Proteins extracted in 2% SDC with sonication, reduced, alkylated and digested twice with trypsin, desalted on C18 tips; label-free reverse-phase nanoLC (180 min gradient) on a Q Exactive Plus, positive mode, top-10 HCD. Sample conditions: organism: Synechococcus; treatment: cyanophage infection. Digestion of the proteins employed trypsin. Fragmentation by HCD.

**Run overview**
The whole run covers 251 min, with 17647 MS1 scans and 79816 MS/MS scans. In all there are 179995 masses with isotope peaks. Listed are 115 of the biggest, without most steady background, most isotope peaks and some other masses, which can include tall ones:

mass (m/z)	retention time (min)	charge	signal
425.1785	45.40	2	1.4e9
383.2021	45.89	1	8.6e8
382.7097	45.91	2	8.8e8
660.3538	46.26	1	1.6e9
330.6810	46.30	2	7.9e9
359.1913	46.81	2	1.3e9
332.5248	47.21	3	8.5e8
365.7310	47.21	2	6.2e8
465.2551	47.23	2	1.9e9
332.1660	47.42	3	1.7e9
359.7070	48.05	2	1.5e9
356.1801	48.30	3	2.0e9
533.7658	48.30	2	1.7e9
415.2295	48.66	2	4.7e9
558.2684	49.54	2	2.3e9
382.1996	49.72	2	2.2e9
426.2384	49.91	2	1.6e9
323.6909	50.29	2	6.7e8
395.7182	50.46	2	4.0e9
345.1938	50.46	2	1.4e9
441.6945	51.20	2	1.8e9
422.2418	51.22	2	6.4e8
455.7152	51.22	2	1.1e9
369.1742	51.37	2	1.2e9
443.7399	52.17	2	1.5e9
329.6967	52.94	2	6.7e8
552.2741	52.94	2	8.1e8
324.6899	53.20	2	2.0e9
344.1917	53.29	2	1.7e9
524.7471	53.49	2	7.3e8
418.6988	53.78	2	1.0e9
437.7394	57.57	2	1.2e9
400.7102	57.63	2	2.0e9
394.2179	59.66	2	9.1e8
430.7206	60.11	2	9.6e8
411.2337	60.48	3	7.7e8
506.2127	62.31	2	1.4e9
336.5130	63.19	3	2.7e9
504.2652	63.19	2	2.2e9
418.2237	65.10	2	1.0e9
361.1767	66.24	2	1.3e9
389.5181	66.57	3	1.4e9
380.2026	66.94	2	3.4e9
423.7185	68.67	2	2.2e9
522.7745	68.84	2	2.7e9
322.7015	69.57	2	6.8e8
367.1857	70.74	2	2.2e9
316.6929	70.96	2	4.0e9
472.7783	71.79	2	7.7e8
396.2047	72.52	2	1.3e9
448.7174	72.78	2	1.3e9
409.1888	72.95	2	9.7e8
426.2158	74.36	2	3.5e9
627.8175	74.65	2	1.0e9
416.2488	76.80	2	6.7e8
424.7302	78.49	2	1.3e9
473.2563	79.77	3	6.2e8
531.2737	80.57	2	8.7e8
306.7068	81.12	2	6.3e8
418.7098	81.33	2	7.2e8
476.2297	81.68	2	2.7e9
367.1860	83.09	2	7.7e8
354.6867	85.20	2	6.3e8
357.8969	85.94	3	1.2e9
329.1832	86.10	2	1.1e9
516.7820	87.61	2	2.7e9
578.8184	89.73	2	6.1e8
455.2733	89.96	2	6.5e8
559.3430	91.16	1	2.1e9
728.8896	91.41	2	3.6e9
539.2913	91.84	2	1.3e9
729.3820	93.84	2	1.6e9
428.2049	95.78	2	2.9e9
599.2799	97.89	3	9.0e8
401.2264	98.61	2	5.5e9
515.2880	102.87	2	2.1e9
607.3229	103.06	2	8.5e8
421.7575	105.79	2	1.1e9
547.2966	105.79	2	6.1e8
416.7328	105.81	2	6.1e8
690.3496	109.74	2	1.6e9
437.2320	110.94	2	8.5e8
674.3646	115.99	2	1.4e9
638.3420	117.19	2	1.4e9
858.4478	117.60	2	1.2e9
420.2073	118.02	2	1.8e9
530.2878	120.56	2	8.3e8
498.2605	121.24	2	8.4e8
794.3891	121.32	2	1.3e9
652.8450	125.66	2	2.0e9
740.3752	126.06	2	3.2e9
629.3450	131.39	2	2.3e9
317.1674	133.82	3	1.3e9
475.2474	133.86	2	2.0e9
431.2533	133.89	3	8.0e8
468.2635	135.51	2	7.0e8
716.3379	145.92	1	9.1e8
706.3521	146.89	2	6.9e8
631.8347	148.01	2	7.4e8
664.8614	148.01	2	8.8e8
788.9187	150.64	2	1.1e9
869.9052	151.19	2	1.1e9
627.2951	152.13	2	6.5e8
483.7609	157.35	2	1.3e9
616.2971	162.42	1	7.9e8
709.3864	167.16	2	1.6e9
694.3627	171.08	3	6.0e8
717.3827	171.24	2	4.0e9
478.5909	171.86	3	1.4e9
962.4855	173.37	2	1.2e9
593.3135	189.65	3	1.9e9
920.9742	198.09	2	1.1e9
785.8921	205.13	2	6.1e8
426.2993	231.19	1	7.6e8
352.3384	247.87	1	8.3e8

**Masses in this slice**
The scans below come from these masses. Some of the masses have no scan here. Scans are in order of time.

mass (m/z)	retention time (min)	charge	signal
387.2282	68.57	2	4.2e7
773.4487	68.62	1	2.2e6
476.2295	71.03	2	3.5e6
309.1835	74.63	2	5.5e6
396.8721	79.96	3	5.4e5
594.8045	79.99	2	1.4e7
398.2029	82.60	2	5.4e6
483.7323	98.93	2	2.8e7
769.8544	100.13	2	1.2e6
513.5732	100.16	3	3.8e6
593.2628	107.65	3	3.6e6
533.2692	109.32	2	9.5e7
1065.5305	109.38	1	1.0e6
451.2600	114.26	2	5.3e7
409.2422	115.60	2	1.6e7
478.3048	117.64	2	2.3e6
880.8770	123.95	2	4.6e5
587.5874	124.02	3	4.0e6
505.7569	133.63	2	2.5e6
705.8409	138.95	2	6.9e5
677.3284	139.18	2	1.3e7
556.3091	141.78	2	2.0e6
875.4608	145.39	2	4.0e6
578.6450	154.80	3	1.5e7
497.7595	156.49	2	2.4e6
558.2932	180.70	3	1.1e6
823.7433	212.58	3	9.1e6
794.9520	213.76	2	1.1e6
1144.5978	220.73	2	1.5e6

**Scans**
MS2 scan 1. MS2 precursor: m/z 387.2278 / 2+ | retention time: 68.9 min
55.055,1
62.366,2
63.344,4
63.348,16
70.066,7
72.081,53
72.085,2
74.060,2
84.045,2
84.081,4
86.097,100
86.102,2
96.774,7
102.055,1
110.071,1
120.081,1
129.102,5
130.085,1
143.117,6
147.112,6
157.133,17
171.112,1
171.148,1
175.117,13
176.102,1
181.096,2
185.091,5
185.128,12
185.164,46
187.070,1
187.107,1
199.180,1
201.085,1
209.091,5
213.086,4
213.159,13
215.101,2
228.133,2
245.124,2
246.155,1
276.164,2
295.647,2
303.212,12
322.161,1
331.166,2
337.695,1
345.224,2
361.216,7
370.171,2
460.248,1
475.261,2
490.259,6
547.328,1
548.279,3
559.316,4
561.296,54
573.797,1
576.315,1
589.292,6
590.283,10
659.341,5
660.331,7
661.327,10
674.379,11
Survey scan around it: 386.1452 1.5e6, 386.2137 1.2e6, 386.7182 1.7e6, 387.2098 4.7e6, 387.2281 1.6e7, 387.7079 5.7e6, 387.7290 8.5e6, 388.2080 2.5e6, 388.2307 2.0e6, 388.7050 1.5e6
Proposed peptides: {"VLAEVSR": "95%"}
Peaks accounted for: {"86.097": "immonium L/I", "561.296": "y5", "72.081": "immonium V", "185.164": "a2", "157.133": "LA-28 internal", "175.117": "y1", "213.159": "b2", "185.128": "LA internal", "674.379": "y6", "361.216": "y3", "490.259": "y4", "245.124": "y2-17", "84.045": "immonium E-18", "187.107": "VS internal", "201.085": "AE internal", "102.055": "immonium E", "337.695": "y6^2"}

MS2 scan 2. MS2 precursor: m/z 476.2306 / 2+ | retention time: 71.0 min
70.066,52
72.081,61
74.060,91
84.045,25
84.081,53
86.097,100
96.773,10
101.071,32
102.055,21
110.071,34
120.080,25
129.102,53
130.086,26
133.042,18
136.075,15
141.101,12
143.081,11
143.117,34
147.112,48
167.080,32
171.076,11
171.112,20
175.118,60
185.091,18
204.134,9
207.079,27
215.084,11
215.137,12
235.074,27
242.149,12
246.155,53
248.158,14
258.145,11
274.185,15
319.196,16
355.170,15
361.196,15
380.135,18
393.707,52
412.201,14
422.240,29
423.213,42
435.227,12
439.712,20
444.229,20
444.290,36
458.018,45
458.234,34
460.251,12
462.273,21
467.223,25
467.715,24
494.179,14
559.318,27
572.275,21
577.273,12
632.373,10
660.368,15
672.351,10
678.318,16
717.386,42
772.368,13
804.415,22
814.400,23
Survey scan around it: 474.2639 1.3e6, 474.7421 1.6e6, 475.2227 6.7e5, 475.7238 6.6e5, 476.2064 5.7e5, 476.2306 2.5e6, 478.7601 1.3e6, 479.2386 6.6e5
Proposed peptides: {"M(ox)SGTDGLVR": "99%"}
Peaks accounted for: {"86.097": "immonium L/I", "74.060": "immonium T", "72.081": "immonium V", "175.118": "y1", "393.707": "y8-18^2", "717.386": "y7", "444.290": "y4", "235.074": "b2", "207.079": "a2", "559.318": "y5", "467.223": "precursor-18^2", "467.715": "precursor-17^2", "804.415": "y8", "444.229": "precursor-64^2", "274.185": "y2", "660.368": "y6", "171.076": "b2-64"}

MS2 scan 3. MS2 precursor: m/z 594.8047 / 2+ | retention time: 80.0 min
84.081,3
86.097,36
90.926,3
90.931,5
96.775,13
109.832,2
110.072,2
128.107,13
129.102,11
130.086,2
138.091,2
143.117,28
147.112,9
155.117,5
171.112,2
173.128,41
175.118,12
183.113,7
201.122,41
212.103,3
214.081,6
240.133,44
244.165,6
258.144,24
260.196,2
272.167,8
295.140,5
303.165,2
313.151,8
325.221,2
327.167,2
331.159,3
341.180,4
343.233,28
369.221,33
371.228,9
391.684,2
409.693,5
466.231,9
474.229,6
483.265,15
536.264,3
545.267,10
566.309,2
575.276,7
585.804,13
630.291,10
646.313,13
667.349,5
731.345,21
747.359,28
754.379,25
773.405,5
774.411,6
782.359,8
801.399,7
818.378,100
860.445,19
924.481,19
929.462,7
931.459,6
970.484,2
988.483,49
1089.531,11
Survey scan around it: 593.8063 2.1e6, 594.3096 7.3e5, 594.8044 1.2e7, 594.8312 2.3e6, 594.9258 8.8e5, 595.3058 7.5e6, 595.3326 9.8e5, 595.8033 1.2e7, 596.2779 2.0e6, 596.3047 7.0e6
Proposed peptides: {"VTGISTM(ox)NPPR": "99%"}
Peaks accounted for: {"818.378": "y7", "988.483": "y9", "240.133": "b3-18", "173.128": "a2", "201.122": "b2", "86.097": "immonium L/I", "369.221": "y3", "343.233": "a4", "143.117": "GI-28 internal", "754.379": "y7-64", "258.144": "b3", "731.345": "y6", "924.481": "y9-64", "483.265": "y4", "585.804": "precursor-18^2", "175.118": "y1", "1089.531": "y10", "630.291": "y5", "545.267": "y10^2", "371.228": "b4", "466.231": "y8^2", "272.167": "y2", "183.113": "b2-18", "931.459": "y8", "409.693": "y7^2", "667.349": "y6-64", "212.103": "NP internal", "536.264": "y10-18^2", "171.112": "GI internal"}

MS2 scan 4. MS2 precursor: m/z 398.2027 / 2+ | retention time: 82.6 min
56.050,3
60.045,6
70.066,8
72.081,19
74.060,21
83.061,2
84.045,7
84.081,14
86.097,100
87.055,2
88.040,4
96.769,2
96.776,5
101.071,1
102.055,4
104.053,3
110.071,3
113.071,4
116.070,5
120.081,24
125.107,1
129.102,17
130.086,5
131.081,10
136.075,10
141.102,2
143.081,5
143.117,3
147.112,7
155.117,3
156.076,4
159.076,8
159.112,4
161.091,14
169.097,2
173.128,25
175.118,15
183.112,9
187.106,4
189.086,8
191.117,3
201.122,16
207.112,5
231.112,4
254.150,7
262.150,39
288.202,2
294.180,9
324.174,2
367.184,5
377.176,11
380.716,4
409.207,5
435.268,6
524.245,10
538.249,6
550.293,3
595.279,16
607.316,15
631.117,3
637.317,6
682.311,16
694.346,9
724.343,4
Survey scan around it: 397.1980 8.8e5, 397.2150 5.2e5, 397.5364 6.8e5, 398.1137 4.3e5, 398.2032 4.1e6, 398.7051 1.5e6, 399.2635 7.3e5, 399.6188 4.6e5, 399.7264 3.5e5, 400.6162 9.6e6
Proposed peptides: {"TSGDFIR": "99%"}
Peaks accounted for: {"86.097": "immonium L/I", "120.081": "immonium F", "74.060": "a1", "607.316": "y5", "175.118": "y1", "161.091": "a2", "694.346": "y6", "189.086": "b2", "60.045": "immonium S", "435.268": "y3", "88.040": "immonium D", "550.293": "y4", "288.202": "y2"}

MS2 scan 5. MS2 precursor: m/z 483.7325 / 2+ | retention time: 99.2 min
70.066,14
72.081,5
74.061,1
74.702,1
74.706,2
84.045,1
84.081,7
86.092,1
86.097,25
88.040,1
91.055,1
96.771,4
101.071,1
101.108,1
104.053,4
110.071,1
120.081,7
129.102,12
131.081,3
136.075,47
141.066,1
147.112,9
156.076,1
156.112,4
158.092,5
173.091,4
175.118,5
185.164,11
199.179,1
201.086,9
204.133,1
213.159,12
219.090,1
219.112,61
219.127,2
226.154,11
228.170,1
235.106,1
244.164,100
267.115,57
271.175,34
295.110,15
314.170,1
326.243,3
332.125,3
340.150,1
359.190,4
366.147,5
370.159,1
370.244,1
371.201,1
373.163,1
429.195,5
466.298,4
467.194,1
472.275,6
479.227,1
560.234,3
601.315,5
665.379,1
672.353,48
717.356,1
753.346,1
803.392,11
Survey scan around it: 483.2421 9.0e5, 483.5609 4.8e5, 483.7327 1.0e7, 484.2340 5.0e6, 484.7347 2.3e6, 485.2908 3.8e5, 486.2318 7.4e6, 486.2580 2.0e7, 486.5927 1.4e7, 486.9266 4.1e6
Proposed peptides: {"YMAEIDPK": "99%"}
Peaks accounted for: {"244.164": "y2", "267.115": "a2", "672.353": "y6", "136.075": "immonium Y", "86.097": "immonium L/I", "295.110": "b2", "70.066": "immonium P", "129.102": "y1-18", "226.154": "y2-18", "803.392": "y7", "147.112": "y1", "201.086": "AE internal", "84.081": "immonium K-17", "472.275": "y4", "366.147": "b3", "601.315": "y5", "429.195": "AEID internal", "104.053": "immonium M", "359.190": "y3", "173.091": "AE-28 internal", "332.125": "MAE internal", "101.108": "immonium K", "84.045": "immonium E-18", "314.170": "AEI internal", "88.040": "immonium D"}

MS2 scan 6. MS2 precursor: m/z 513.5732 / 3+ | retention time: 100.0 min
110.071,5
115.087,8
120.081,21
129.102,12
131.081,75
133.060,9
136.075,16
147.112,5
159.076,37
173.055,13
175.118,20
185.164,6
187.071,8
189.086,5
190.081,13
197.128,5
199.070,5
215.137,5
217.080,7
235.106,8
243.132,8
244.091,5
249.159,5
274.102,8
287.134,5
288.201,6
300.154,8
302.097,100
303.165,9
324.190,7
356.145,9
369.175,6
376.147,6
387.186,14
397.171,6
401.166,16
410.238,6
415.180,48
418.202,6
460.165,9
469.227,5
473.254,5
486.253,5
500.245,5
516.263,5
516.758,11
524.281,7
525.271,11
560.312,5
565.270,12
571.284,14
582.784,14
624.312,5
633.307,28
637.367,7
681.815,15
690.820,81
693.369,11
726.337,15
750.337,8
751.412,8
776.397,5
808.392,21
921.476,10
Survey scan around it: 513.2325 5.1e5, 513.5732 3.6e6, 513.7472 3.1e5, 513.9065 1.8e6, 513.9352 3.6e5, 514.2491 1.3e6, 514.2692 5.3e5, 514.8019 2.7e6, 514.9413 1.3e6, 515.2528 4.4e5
Proposed peptides: {"SADTDQIDKFNER": "99%"}
Peaks accounted for: {"690.820": "y11^2", "131.081": "a2", "159.076": "b2", "633.307": "y10^2", "120.081": "immonium F", "808.392": "y6", "175.118": "y1", "726.337": "y12^2", "681.815": "y11-18^2", "582.784": "y9^2", "565.270": "y4", "693.369": "y5", "525.271": "y8^2", "516.758": "y8-17^2", "921.476": "y7", "460.165": "DTDQ internal", "187.071": "AD internal", "274.102": "b3", "217.080": "DT internal", "418.202": "y3", "189.086": "DT-28 internal", "244.091": "DQ internal", "287.134": "y2-17", "199.070": "DT-18 internal", "516.263": "y8-18^2"}

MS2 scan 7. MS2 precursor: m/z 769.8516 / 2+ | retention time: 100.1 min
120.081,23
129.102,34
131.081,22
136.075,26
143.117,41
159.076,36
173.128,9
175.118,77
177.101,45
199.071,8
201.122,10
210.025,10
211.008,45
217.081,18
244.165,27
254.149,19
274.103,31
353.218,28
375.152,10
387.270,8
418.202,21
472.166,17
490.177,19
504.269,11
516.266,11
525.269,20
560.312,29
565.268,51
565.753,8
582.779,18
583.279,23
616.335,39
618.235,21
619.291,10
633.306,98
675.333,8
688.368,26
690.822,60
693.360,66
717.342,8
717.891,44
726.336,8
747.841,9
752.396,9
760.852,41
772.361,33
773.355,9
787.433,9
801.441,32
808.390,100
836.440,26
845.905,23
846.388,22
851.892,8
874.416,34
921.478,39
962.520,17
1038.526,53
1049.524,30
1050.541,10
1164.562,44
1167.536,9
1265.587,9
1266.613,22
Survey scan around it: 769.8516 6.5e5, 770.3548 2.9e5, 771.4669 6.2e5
Same neutral mass as scan 6, at another charge and at about the same time. The peaks in common include scan 6's y5, y6, y7, y8^2, y9^2, y10^2, y11^2 and y12^2.
Proposed peptides: {"SADTDQIDKFNER": "90%"}
Peaks accounted for: {"808.390": "y6", "633.306": "y10^2", "175.118": "y1", "693.360": "y5", "690.822": "y11^2", "565.268": "y4", "1164.562": "y9", "760.852": "precursor-18^2", "921.478": "y7", "159.076": "b2", "274.103": "b3", "1049.524": "y8", "583.279": "y9^2 13C", "120.081": "immonium F", "131.081": "a2", "418.202": "y3", "618.235": "b6", "525.269": "y8^2", "490.177": "b5", "582.779": "y9^2", "217.081": "DT internal", "472.166": "b5-18", "516.266": "y8-18^2", "375.152": "b4", "1265.587": "y10", "199.071": "DT-18 internal", "717.342": "y12-18^2", "726.336": "y12^2"}

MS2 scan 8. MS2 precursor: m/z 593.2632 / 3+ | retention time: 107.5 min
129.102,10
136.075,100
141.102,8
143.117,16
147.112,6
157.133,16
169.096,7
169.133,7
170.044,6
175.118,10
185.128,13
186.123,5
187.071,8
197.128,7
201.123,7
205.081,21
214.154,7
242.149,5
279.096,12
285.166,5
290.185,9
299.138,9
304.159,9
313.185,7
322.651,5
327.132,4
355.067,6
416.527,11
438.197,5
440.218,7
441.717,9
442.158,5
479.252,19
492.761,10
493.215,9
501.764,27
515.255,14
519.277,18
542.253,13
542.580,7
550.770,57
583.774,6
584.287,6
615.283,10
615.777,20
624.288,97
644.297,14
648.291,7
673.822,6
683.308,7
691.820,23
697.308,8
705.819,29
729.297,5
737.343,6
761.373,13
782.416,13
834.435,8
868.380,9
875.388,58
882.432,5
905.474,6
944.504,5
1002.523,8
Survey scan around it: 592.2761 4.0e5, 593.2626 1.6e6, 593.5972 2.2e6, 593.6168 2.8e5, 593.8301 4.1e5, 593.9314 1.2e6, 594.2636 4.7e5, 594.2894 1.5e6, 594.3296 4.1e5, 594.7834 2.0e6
Proposed peptides: {"QRPHPHEFAM(ox)YYDA": "99%"}
Peaks accounted for: {"136.075": "immonium Y", "624.288": "b10^2", "550.770": "b9^2", "705.819": "b11^2", "205.081": "y2", "615.777": "b10-17^2", "519.277": "b4", "515.255": "b8^2", "542.253": "b9-17^2", "279.096": "YD internal", "615.283": "b10-18^2", "299.138": "YY-28 internal", "441.717": "b7^2", "187.071": "y2-18", "697.308": "b11-17^2", "285.166": "b2", "442.158": "YYD internal", "729.297": "PHEFAM(ox) internal", "882.432": "b7", "327.132": "YY internal"}

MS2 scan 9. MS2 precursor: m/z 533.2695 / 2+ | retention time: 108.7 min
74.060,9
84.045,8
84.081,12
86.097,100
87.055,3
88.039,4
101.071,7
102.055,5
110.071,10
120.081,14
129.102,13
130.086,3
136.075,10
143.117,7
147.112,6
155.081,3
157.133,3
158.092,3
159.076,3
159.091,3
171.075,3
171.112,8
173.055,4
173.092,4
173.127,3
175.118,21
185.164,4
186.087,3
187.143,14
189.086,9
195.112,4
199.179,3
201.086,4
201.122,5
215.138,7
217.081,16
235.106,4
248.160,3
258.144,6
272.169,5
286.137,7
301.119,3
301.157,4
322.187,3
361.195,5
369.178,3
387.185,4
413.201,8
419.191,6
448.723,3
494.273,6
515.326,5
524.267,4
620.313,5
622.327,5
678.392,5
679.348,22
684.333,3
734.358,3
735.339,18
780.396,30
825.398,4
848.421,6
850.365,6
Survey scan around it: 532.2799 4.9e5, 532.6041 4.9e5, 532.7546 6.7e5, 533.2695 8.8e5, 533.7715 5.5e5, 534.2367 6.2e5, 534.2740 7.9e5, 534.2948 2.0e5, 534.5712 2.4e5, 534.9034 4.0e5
Proposed peptides: {"DGLTGQATFR": "99%"}
Peaks accounted for: {"86.097": "immonium L/I", "780.396": "y7", "679.348": "y6", "175.118": "y1", "120.081": "immonium F", "187.143": "LT-28 internal", "74.060": "immonium T", "84.045": "immonium Q-17", "171.112": "GL internal", "215.138": "LT internal", "101.071": "immonium Q", "286.137": "b3", "143.117": "GL-28 internal", "494.273": "y4", "258.144": "a3", "622.327": "y5", "387.185": "b4", "88.039": "a1", "173.055": "b2", "524.267": "precursor-18^2", "173.092": "AT internal", "159.076": "TG internal", "322.187": "y2", "158.092": "y1-17", "369.178": "b4-18", "155.081": "AT-18 internal", "186.087": "GQ internal"}

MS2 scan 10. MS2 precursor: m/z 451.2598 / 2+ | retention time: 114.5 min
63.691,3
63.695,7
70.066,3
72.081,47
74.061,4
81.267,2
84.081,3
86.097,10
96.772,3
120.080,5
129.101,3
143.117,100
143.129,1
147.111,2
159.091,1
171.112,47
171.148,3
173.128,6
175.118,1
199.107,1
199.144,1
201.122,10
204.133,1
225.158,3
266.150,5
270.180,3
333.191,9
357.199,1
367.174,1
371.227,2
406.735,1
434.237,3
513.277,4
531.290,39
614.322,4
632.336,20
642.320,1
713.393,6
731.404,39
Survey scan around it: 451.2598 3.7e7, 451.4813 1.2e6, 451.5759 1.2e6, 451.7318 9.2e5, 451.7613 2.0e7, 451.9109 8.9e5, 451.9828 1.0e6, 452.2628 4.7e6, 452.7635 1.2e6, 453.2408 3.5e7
Proposed peptides: {"AVVTPTWK": "99%"}
Peaks accounted for: {"143.117": "a2", "72.081": "immonium V", "171.112": "b2", "731.404": "y6", "531.290": "y4", "632.336": "y5", "201.122": "VT internal", "333.191": "y2", "173.128": "VT-28 internal", "713.393": "y6-18", "266.150": "y4^2", "513.277": "y4-18", "74.061": "immonium T", "614.322": "y5-18", "434.237": "y3", "270.180": "b3", "70.066": "immonium P", "84.081": "immonium K-17", "129.101": "y1-18", "171.148": "VV-28 internal", "371.227": "b4", "147.111": "y1", "199.107": "TP internal", "357.199": "y6-18^2", "199.144": "VV internal", "159.091": "immonium W", "406.735": "y7-18^2"}

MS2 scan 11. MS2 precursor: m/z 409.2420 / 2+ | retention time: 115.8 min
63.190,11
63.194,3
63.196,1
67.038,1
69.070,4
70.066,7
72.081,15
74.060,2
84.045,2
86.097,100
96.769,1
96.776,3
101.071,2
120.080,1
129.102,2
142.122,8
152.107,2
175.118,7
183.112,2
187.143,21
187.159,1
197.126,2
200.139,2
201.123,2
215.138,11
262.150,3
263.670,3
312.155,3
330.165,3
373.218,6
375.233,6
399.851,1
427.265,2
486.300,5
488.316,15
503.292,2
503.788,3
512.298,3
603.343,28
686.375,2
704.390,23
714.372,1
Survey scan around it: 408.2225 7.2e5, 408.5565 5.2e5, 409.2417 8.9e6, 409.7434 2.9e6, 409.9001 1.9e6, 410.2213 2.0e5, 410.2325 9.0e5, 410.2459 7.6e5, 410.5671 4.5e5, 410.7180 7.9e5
Proposed peptides: {"ITDLLSR": "99%"}
Peaks accounted for: {"86.097": "immonium L/I", "603.343": "y5", "704.390": "y6", "187.143": "a2", "488.316": "y4", "215.138": "b2", "175.118": "y1", "375.233": "y3", "262.150": "y2", "330.165": "b3", "312.155": "b3-18", "74.060": "immonium T", "686.375": "y6-18", "183.112": "LS-18 internal", "197.126": "b2-18", "201.123": "LS internal"}

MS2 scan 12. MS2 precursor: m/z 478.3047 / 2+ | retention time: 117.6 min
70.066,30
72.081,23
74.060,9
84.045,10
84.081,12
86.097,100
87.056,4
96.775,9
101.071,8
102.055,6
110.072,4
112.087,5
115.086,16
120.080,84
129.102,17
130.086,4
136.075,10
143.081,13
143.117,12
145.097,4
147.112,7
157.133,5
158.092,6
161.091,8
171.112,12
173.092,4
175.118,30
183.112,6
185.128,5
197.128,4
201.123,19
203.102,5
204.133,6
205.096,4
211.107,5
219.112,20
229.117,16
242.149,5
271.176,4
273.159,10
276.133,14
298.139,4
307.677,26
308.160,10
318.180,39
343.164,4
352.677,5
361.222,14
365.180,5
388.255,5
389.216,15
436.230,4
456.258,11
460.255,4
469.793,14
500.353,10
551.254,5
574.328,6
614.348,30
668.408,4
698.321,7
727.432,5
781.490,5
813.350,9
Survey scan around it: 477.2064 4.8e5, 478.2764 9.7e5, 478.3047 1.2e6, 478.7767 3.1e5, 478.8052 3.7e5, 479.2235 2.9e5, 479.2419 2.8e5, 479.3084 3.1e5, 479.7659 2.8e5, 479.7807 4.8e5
Proposed peptides: {"RAIDVILR": "90%"}
Peaks accounted for: {"86.097": "immonium L/I", "175.118": "y1", "72.081": "immonium V", "469.793": "precursor-17^2", "456.258": "b4", "500.353": "y4", "158.092": "y1-17", "781.490": "b7", "112.087": "immonium R-17", "668.408": "b6", "271.176": "y2-17"}

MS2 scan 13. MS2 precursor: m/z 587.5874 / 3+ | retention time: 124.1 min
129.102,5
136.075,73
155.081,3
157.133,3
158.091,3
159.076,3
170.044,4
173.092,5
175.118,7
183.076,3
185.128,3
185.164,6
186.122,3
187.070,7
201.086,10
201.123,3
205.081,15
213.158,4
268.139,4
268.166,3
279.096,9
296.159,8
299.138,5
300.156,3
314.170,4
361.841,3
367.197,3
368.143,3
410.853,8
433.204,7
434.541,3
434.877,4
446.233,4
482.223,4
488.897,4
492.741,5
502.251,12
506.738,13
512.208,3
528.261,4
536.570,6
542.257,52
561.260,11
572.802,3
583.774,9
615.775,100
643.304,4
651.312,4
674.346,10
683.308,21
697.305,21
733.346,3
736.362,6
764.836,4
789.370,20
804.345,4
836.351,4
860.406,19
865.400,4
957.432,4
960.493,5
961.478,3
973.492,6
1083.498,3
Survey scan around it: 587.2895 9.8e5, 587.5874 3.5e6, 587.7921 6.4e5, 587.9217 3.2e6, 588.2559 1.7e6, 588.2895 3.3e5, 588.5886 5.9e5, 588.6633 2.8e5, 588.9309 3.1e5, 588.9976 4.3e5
Relative to scan 8, the neutral mass is about 17.03 Da lighter. Recurring here: that scan's y2. Shifted by that mass, divided by the ion's charge: that scan's b2 to 268.139, b4 to 502.251, b7 to 865.400, b7^2 to 433.204, b8^2 to 506.738.
Proposed peptides: {"(pyro)-QRPHPHEFAM(ox)YYDA": "99%"}
Peaks accounted for: {"615.775": "b10^2", "136.075": "immonium Y", "542.257": "b9^2", "697.305": "b11^2", "205.081": "y2", "506.738": "b8^2", "502.251": "b4", "279.096": "YD internal", "433.204": "b7^2", "187.070": "y2-18", "736.362": "b6", "836.351": "b13^2", "268.139": "b2", "865.400": "b7", "300.156": "b5^2", "1083.498": "b9", "368.143": "y3"}
Probably co-isolated: EALADLDEAAR [z=2] - y1 175.118, b2 201.086, b3 314.170, y4 446.233, y5 561.260, y6 674.346, y7 789.370, y8 860.406, y9 973.492

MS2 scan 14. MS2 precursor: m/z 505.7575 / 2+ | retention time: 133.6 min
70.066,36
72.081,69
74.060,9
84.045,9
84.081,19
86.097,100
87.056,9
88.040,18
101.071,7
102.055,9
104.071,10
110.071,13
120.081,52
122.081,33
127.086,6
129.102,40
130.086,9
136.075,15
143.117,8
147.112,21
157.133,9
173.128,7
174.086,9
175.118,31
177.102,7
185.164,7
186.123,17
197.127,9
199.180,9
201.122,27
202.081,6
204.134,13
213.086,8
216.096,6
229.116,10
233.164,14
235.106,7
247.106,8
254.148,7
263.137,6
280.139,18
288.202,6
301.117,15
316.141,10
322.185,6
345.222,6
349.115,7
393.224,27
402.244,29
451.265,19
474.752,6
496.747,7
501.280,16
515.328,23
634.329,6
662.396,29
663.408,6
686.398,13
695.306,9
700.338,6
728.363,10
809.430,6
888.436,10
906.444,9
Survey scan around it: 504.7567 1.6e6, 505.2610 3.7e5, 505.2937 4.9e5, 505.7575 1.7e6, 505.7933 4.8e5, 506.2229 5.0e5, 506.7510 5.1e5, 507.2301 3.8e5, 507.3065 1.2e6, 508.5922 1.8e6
Proposed peptides: {"NSM(ox)FLGGLR": "99%"}
Peaks accounted for: {"86.097": "immonium L/I", "120.081": "immonium F", "175.118": "y1", "662.396": "y6", "402.244": "y4", "515.328": "y5", "174.086": "a2", "87.056": "a1", "496.747": "precursor-18^2", "349.115": "b3", "202.081": "b2", "288.202": "y2", "345.222": "y3", "809.430": "y7"}

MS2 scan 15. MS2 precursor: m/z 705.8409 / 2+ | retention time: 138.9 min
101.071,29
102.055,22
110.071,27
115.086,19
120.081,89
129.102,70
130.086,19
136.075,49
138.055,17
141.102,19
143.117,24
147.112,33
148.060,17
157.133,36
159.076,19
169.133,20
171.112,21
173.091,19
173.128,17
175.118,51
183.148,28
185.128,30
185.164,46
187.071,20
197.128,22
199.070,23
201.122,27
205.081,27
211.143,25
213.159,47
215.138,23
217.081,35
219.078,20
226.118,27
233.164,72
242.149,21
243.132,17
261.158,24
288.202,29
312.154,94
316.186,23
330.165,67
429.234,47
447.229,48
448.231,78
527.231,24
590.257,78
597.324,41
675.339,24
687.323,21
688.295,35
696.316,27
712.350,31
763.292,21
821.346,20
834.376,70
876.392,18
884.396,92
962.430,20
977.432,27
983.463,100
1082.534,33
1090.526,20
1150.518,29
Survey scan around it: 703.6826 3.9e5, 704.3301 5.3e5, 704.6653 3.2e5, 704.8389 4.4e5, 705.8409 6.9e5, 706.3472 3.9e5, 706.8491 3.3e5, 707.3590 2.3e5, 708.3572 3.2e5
Proposed peptides: {"FISTGAPFPE(cam)C(cam)K": "40%"}
Peaks accounted for: {"120.081": "immonium F", "590.257": "y4", "233.164": "a2", "129.102": "y1-18", "834.376": "y6", "147.112": "y1", "1150.518": "y10", "261.158": "b2", "962.430": "y8", "130.086": "y1-17"}

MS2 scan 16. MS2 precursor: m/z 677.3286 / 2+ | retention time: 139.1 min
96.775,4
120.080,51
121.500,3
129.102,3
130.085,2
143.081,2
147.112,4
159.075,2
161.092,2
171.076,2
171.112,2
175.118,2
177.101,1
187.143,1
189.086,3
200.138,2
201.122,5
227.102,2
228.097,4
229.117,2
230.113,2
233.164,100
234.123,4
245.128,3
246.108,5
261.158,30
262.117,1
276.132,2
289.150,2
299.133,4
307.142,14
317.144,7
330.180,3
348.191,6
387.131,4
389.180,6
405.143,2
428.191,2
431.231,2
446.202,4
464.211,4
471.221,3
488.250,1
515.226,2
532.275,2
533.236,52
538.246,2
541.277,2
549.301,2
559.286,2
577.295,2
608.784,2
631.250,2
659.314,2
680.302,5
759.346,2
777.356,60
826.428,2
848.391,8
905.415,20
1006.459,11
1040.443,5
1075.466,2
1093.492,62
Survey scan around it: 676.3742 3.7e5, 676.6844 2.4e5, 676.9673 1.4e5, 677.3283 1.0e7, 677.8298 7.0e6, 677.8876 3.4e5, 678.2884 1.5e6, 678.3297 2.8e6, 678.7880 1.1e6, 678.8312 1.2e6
Proposed peptides: {"FISTGAPFPEC(cam)K": "99%"}
Peaks accounted for: {"233.164": "a2", "1093.492": "y10", "777.356": "y6", "533.236": "y4", "120.080": "immonium F", "261.158": "b2", "905.415": "y8", "307.142": "y2", "1006.459": "y9", "848.391": "y7", "317.144": "STGA internal", "389.180": "y6^2", "348.191": "b3", "201.122": "IS internal", "680.302": "y5", "246.108": "STG internal", "147.112": "y1", "387.131": "PEC(cam) internal", "228.097": "STG-18 internal", "471.221": "PFPE internal", "245.128": "PF internal", "189.086": "ST internal", "129.102": "y1-18", "330.180": "b3-18", "161.092": "ST-28 internal", "171.076": "ST-18 internal", "230.113": "TGA internal", "559.286": "b6-18", "431.231": "b4-18", "577.295": "b6", "515.226": "y4-18", "759.346": "y6-18", "549.301": "a6", "159.075": "TG internal", "538.246": "y10-18^2", "631.250": "PFPEC(cam) internal", "130.085": "y1-17", "227.102": "PE internal", "488.250": "b5-18"}

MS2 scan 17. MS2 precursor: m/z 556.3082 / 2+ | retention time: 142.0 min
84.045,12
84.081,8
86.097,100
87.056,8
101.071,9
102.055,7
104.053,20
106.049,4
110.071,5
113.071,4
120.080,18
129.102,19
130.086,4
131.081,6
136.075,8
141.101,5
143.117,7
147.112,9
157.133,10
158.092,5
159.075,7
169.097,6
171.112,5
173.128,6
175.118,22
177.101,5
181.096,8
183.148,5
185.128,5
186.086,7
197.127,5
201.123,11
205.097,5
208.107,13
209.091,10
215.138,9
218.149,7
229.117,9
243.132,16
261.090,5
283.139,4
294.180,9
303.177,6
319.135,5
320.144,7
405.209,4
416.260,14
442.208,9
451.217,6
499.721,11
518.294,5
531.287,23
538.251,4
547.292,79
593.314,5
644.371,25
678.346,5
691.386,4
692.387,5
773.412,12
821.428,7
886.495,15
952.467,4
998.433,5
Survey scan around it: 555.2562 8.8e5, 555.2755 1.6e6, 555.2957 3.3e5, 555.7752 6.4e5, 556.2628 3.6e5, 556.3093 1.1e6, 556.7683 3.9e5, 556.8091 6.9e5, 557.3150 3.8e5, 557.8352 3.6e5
Proposed peptides: {"QPLELDLQR": "99%"}
Peaks accounted for: {"86.097": "immonium L/I", "644.371": "y5", "531.287": "y4", "175.118": "y1", "886.495": "y7", "416.260": "y3", "208.107": "b2-18", "773.412": "y6", "84.045": "immonium E-18", "209.091": "b2-17", "101.071": "a1", "102.055": "immonium E", "451.217": "b4-17", "303.177": "y2", "158.092": "y1-17", "678.346": "b6-18"}

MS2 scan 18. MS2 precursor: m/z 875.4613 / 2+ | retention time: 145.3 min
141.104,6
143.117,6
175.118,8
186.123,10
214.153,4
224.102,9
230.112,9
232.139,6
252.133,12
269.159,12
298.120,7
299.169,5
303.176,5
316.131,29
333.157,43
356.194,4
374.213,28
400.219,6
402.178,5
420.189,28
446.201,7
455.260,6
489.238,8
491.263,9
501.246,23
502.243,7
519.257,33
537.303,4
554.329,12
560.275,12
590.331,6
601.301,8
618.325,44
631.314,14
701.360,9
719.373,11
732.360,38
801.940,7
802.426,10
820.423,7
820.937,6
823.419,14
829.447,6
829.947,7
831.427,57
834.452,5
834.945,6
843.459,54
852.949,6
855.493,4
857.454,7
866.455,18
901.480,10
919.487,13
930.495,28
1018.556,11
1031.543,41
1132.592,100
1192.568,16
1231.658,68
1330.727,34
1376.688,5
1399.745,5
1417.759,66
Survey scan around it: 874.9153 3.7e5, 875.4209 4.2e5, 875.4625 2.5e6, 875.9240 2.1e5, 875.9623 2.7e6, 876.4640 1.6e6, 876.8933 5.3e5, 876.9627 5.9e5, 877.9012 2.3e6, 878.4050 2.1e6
Proposed peptides: {"M(ox)K(cam)SVVTTVVTAADAAGR": "85%", "(cam)-M(ox)KSVVTTVVTAADAAGR": "5%"}
Peaks accounted for, taking the likeliest candidate: {"1132.592": "y12", "1231.658": "y13", "1417.759": "y15", "831.427": "y9", "843.459": "precursor-64^2", "618.325": "b5", "333.157": "b2", "1031.543": "y11", "732.360": "y8", "1330.727": "y14", "519.257": "b4", "316.131": "b2-17", "420.189": "b3", "374.213": "y4", "930.495": "y10", "501.246": "b4-18", "866.455": "precursor-18^2", "631.314": "y7", "919.487": "b8", "269.159": "b2-64", "554.329": "b5-64", "560.275": "y6", "1018.556": "b9", "719.373": "b6", "901.480": "b8-18", "491.263": "a4", "701.360": "b6-18", "489.238": "y5", "175.118": "y1", "601.301": "b5-17", "820.423": "b7", "801.940": "y16^2", "590.331": "a5", "232.139": "y2", "455.260": "b4-64", "402.178": "b3-18", "303.176": "y3", "1399.745": "y15-18", "855.493": "b8-64", "356.194": "b3-64"}

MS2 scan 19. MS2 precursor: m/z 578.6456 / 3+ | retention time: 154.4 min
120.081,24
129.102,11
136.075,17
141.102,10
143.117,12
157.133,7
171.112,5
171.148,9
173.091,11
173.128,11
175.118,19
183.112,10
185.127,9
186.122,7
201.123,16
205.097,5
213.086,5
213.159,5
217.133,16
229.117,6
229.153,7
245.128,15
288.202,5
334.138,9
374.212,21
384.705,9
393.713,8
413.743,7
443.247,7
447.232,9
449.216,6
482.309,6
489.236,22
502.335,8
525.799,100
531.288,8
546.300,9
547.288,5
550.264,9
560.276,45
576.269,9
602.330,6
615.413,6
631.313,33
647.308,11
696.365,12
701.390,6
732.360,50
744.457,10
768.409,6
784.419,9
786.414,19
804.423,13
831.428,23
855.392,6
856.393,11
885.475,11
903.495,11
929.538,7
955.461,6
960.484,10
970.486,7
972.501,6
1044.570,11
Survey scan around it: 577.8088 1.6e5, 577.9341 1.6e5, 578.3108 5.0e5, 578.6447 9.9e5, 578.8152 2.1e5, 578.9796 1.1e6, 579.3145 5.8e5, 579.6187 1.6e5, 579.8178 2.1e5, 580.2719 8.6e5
Proposed peptides: {"MK(cam)SVVTTVVTAADAAGR": "40%", "(cam)-MKSVVTTVVTAADAAGR": "20%", "M(cam)KSVVTTVVTAADAAGR": "5%"}
Peaks accounted for, taking the likeliest candidate: {"732.360": "y8", "560.276": "y6", "631.313": "y7", "831.428": "y9", "489.236": "y5", "374.212": "y4", "786.414": "b7-18", "175.118": "y1", "804.423": "b7", "903.495": "b8", "885.475": "b8-18", "393.713": "b7-18^2", "443.247": "b8-18^2", "602.330": "b5"}

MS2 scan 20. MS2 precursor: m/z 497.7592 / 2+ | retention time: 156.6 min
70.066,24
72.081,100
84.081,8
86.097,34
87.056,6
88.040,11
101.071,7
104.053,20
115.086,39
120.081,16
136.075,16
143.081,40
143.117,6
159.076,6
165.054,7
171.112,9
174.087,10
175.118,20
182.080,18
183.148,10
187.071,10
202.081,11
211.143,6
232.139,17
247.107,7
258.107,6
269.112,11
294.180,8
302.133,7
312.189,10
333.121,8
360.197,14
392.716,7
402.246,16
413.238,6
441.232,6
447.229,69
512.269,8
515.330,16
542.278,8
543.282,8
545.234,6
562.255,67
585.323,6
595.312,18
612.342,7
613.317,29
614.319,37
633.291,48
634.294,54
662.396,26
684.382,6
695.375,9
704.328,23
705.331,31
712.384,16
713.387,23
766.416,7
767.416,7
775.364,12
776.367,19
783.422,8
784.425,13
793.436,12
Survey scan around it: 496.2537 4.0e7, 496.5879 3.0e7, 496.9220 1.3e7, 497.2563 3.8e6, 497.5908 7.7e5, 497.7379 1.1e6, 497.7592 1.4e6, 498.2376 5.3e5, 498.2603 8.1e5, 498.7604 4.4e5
Compared with scan 14, this peptide measures about 16.00 Da lighter. The peaks in common include scan 14's b2, y1, y4, y5 and y6. Moved by the same mass: scan 14's b3 to 333.121, y7 to 793.436.
Proposed peptides: {"NSMFLGGLR": "99%"}
Peaks accounted for: {"86.097": "immonium L/I", "662.396": "y6", "104.053": "immonium M", "175.118": "y1", "120.081": "immonium F", "402.246": "y4", "515.330": "y5", "793.436": "y7", "202.081": "b2", "174.087": "a2", "333.121": "b3", "87.056": "a1"}
Probably co-isolated: TPLTEAVAAADSQGR [z=3] - y2 232.139, b3 312.189, y3 360.197, b4 413.238, y4 447.229, b5 542.278, y5 562.255, b6 613.317, y6 633.291, y7 704.328, b7 712.384, y8 775.364, b8 783.422

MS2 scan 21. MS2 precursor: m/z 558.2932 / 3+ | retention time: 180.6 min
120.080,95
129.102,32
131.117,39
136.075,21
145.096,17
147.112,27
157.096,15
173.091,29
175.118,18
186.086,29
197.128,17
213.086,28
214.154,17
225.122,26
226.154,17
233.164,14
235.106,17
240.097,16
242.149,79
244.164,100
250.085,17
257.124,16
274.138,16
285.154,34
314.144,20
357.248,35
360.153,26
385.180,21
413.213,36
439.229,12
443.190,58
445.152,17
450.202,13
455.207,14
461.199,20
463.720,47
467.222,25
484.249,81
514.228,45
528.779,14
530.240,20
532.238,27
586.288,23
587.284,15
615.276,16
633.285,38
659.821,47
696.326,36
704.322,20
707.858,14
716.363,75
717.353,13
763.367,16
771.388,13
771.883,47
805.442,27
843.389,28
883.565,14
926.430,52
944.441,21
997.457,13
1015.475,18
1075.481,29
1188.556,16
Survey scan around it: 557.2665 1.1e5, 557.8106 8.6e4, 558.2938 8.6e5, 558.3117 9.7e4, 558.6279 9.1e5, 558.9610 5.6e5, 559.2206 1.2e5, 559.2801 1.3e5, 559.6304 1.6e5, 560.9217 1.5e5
Proposed peptides: {"IQIFDNHSFVDLPK": "99%"}
Peaks accounted for: {"244.164": "y2", "120.080": "immonium F", "242.149": "b2", "716.363": "y12^2", "659.821": "y11^2", "771.883": "y13-17^2", "357.248": "y3", "129.102": "y1-18", "805.442": "y7", "147.112": "y1", "225.122": "b2-17", "586.288": "y10^2", "226.154": "y2-18", "214.154": "a2", "528.779": "y9^2", "771.388": "y13-18^2"}

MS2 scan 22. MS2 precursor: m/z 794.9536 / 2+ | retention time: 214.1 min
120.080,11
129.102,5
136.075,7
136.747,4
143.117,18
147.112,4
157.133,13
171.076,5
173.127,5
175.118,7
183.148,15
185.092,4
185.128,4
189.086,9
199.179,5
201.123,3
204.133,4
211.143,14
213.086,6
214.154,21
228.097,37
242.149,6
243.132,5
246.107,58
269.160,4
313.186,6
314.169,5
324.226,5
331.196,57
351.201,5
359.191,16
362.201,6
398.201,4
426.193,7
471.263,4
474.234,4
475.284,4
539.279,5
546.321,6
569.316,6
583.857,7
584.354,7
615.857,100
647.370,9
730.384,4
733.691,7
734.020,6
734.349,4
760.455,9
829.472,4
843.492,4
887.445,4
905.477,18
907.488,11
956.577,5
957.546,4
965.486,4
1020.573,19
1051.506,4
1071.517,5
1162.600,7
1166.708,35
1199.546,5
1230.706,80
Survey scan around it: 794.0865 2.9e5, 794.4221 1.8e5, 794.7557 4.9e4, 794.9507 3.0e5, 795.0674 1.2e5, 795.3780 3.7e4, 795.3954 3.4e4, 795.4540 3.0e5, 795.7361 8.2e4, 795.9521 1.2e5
Proposed peptides: {"TSGIPILM(ox)LTALGGTK": "99%"}
Peaks accounted for: {"615.857": "y12^2", "1230.706": "y12", "246.107": "b3", "331.196": "a4", "228.097": "b3-18", "1166.708": "y12-64", "1020.573": "y10", "359.191": "b4", "183.148": "IP-28 internal", "211.143": "IP internal", "157.133": "AL-28 internal", "907.488": "y9", "647.370": "y7", "189.086": "b2", "760.455": "y8", "584.354": "y12-64^2 13C", "583.857": "y12-64^2", "362.201": "y4", "242.149": "ALG internal", "546.321": "y6", "956.577": "y10-64", "324.226": "IPI internal", "171.076": "b2-18", "129.102": "y1-18", "475.284": "y5", "843.492": "y9-64", "185.128": "AL internal", "147.112": "y1", "471.263": "PILM(ox) internal"}

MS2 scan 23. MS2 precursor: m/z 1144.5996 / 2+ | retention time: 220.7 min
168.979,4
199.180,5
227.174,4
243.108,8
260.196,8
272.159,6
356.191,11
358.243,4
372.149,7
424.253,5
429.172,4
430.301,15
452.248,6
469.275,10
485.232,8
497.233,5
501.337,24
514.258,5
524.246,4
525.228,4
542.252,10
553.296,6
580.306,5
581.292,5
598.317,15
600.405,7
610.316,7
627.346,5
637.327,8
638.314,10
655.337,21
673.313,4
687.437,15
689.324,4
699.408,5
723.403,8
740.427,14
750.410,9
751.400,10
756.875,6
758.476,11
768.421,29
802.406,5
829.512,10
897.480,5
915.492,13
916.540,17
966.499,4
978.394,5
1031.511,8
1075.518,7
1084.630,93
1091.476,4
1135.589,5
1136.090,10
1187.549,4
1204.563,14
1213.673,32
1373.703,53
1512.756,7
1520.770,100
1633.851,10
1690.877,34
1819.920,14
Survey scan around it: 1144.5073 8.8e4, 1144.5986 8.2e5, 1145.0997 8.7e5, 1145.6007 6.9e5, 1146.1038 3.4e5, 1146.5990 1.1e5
Proposed peptides: {"LLGGQEGIFC(cam)EPASAASVAGLLK": "99%"}
Peaks accounted for: {"1520.770": "y15", "1084.630": "y12", "1373.703": "y14", "1690.877": "y17", "1213.673": "y13", "768.421": "b8", "501.337": "y5", "655.337": "b7", "916.540": "y10", "687.437": "y7", "598.317": "b6", "430.301": "y4", "740.427": "a8", "1819.920": "y18", "1204.563": "b11", "915.492": "b9", "758.476": "y8", "356.191": "LGGQ internal", "1633.851": "y16", "829.512": "y9", "469.275": "b5", "638.314": "b7-17", "751.400": "b8-17", "1136.090": "precursor-17^2", "750.410": "b8-18", "637.327": "b7-18", "485.232": "PASAAS internal", "1031.511": "y21^2", "260.196": "y2", "243.108": "GGQ internal", "1075.518": "b10", "600.405": "y6", "372.149": "GGQE internal", "452.248": "b5-17", "1135.589": "precursor-18^2", "627.346": "a7", "580.306": "b6-18", "581.292": "b6-17", "897.480": "b9-18", "199.180": "a2", "227.174": "b2"}

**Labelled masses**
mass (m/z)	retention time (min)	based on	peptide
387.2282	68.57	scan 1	VLAEVSR
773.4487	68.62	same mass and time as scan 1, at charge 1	VLAEVSR
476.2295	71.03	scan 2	M(ox)SGTDGLVR
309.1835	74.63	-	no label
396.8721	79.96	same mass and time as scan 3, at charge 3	VTGISTM(ox)NPPR
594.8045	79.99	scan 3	VTGISTM(ox)NPPR
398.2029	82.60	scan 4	TSGDFIR
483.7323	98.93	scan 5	YMAEIDPK
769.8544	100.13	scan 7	SADTDQIDKFNER
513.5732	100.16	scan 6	SADTDQIDKFNER
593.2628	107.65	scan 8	QRPHPHEFAM(ox)YYDA
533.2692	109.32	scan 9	DGLTGQATFR
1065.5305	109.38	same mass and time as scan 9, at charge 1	DGLTGQATFR
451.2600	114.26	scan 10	AVVTPTWK
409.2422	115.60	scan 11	ITDLLSR
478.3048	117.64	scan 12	RAIDVILR
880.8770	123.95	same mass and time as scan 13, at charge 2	(pyro)-QRPHPHEFAM(ox)YYDA
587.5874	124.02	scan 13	(pyro)-QRPHPHEFAM(ox)YYDA
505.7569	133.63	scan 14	NSM(ox)FLGGLR
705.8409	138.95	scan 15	FISTGAPFPE(cam)C(cam)K (only a guess)
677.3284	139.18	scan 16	FISTGAPFPEC(cam)K
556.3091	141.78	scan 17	QPLELDLQR
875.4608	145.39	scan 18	M(ox)K(cam)SVVTTVVTAADAAGR (site uncertain)
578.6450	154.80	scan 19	MK(cam)SVVTTVVTAADAAGR (only a guess)
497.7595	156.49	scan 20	NSMFLGGLR
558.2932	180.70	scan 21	IQIFDNHSFVDLPK
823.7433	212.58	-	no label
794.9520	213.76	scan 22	TSGIPILM(ox)LTALGGTK
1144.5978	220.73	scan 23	LLGGQEGIFC(cam)EPASAASVAGLLK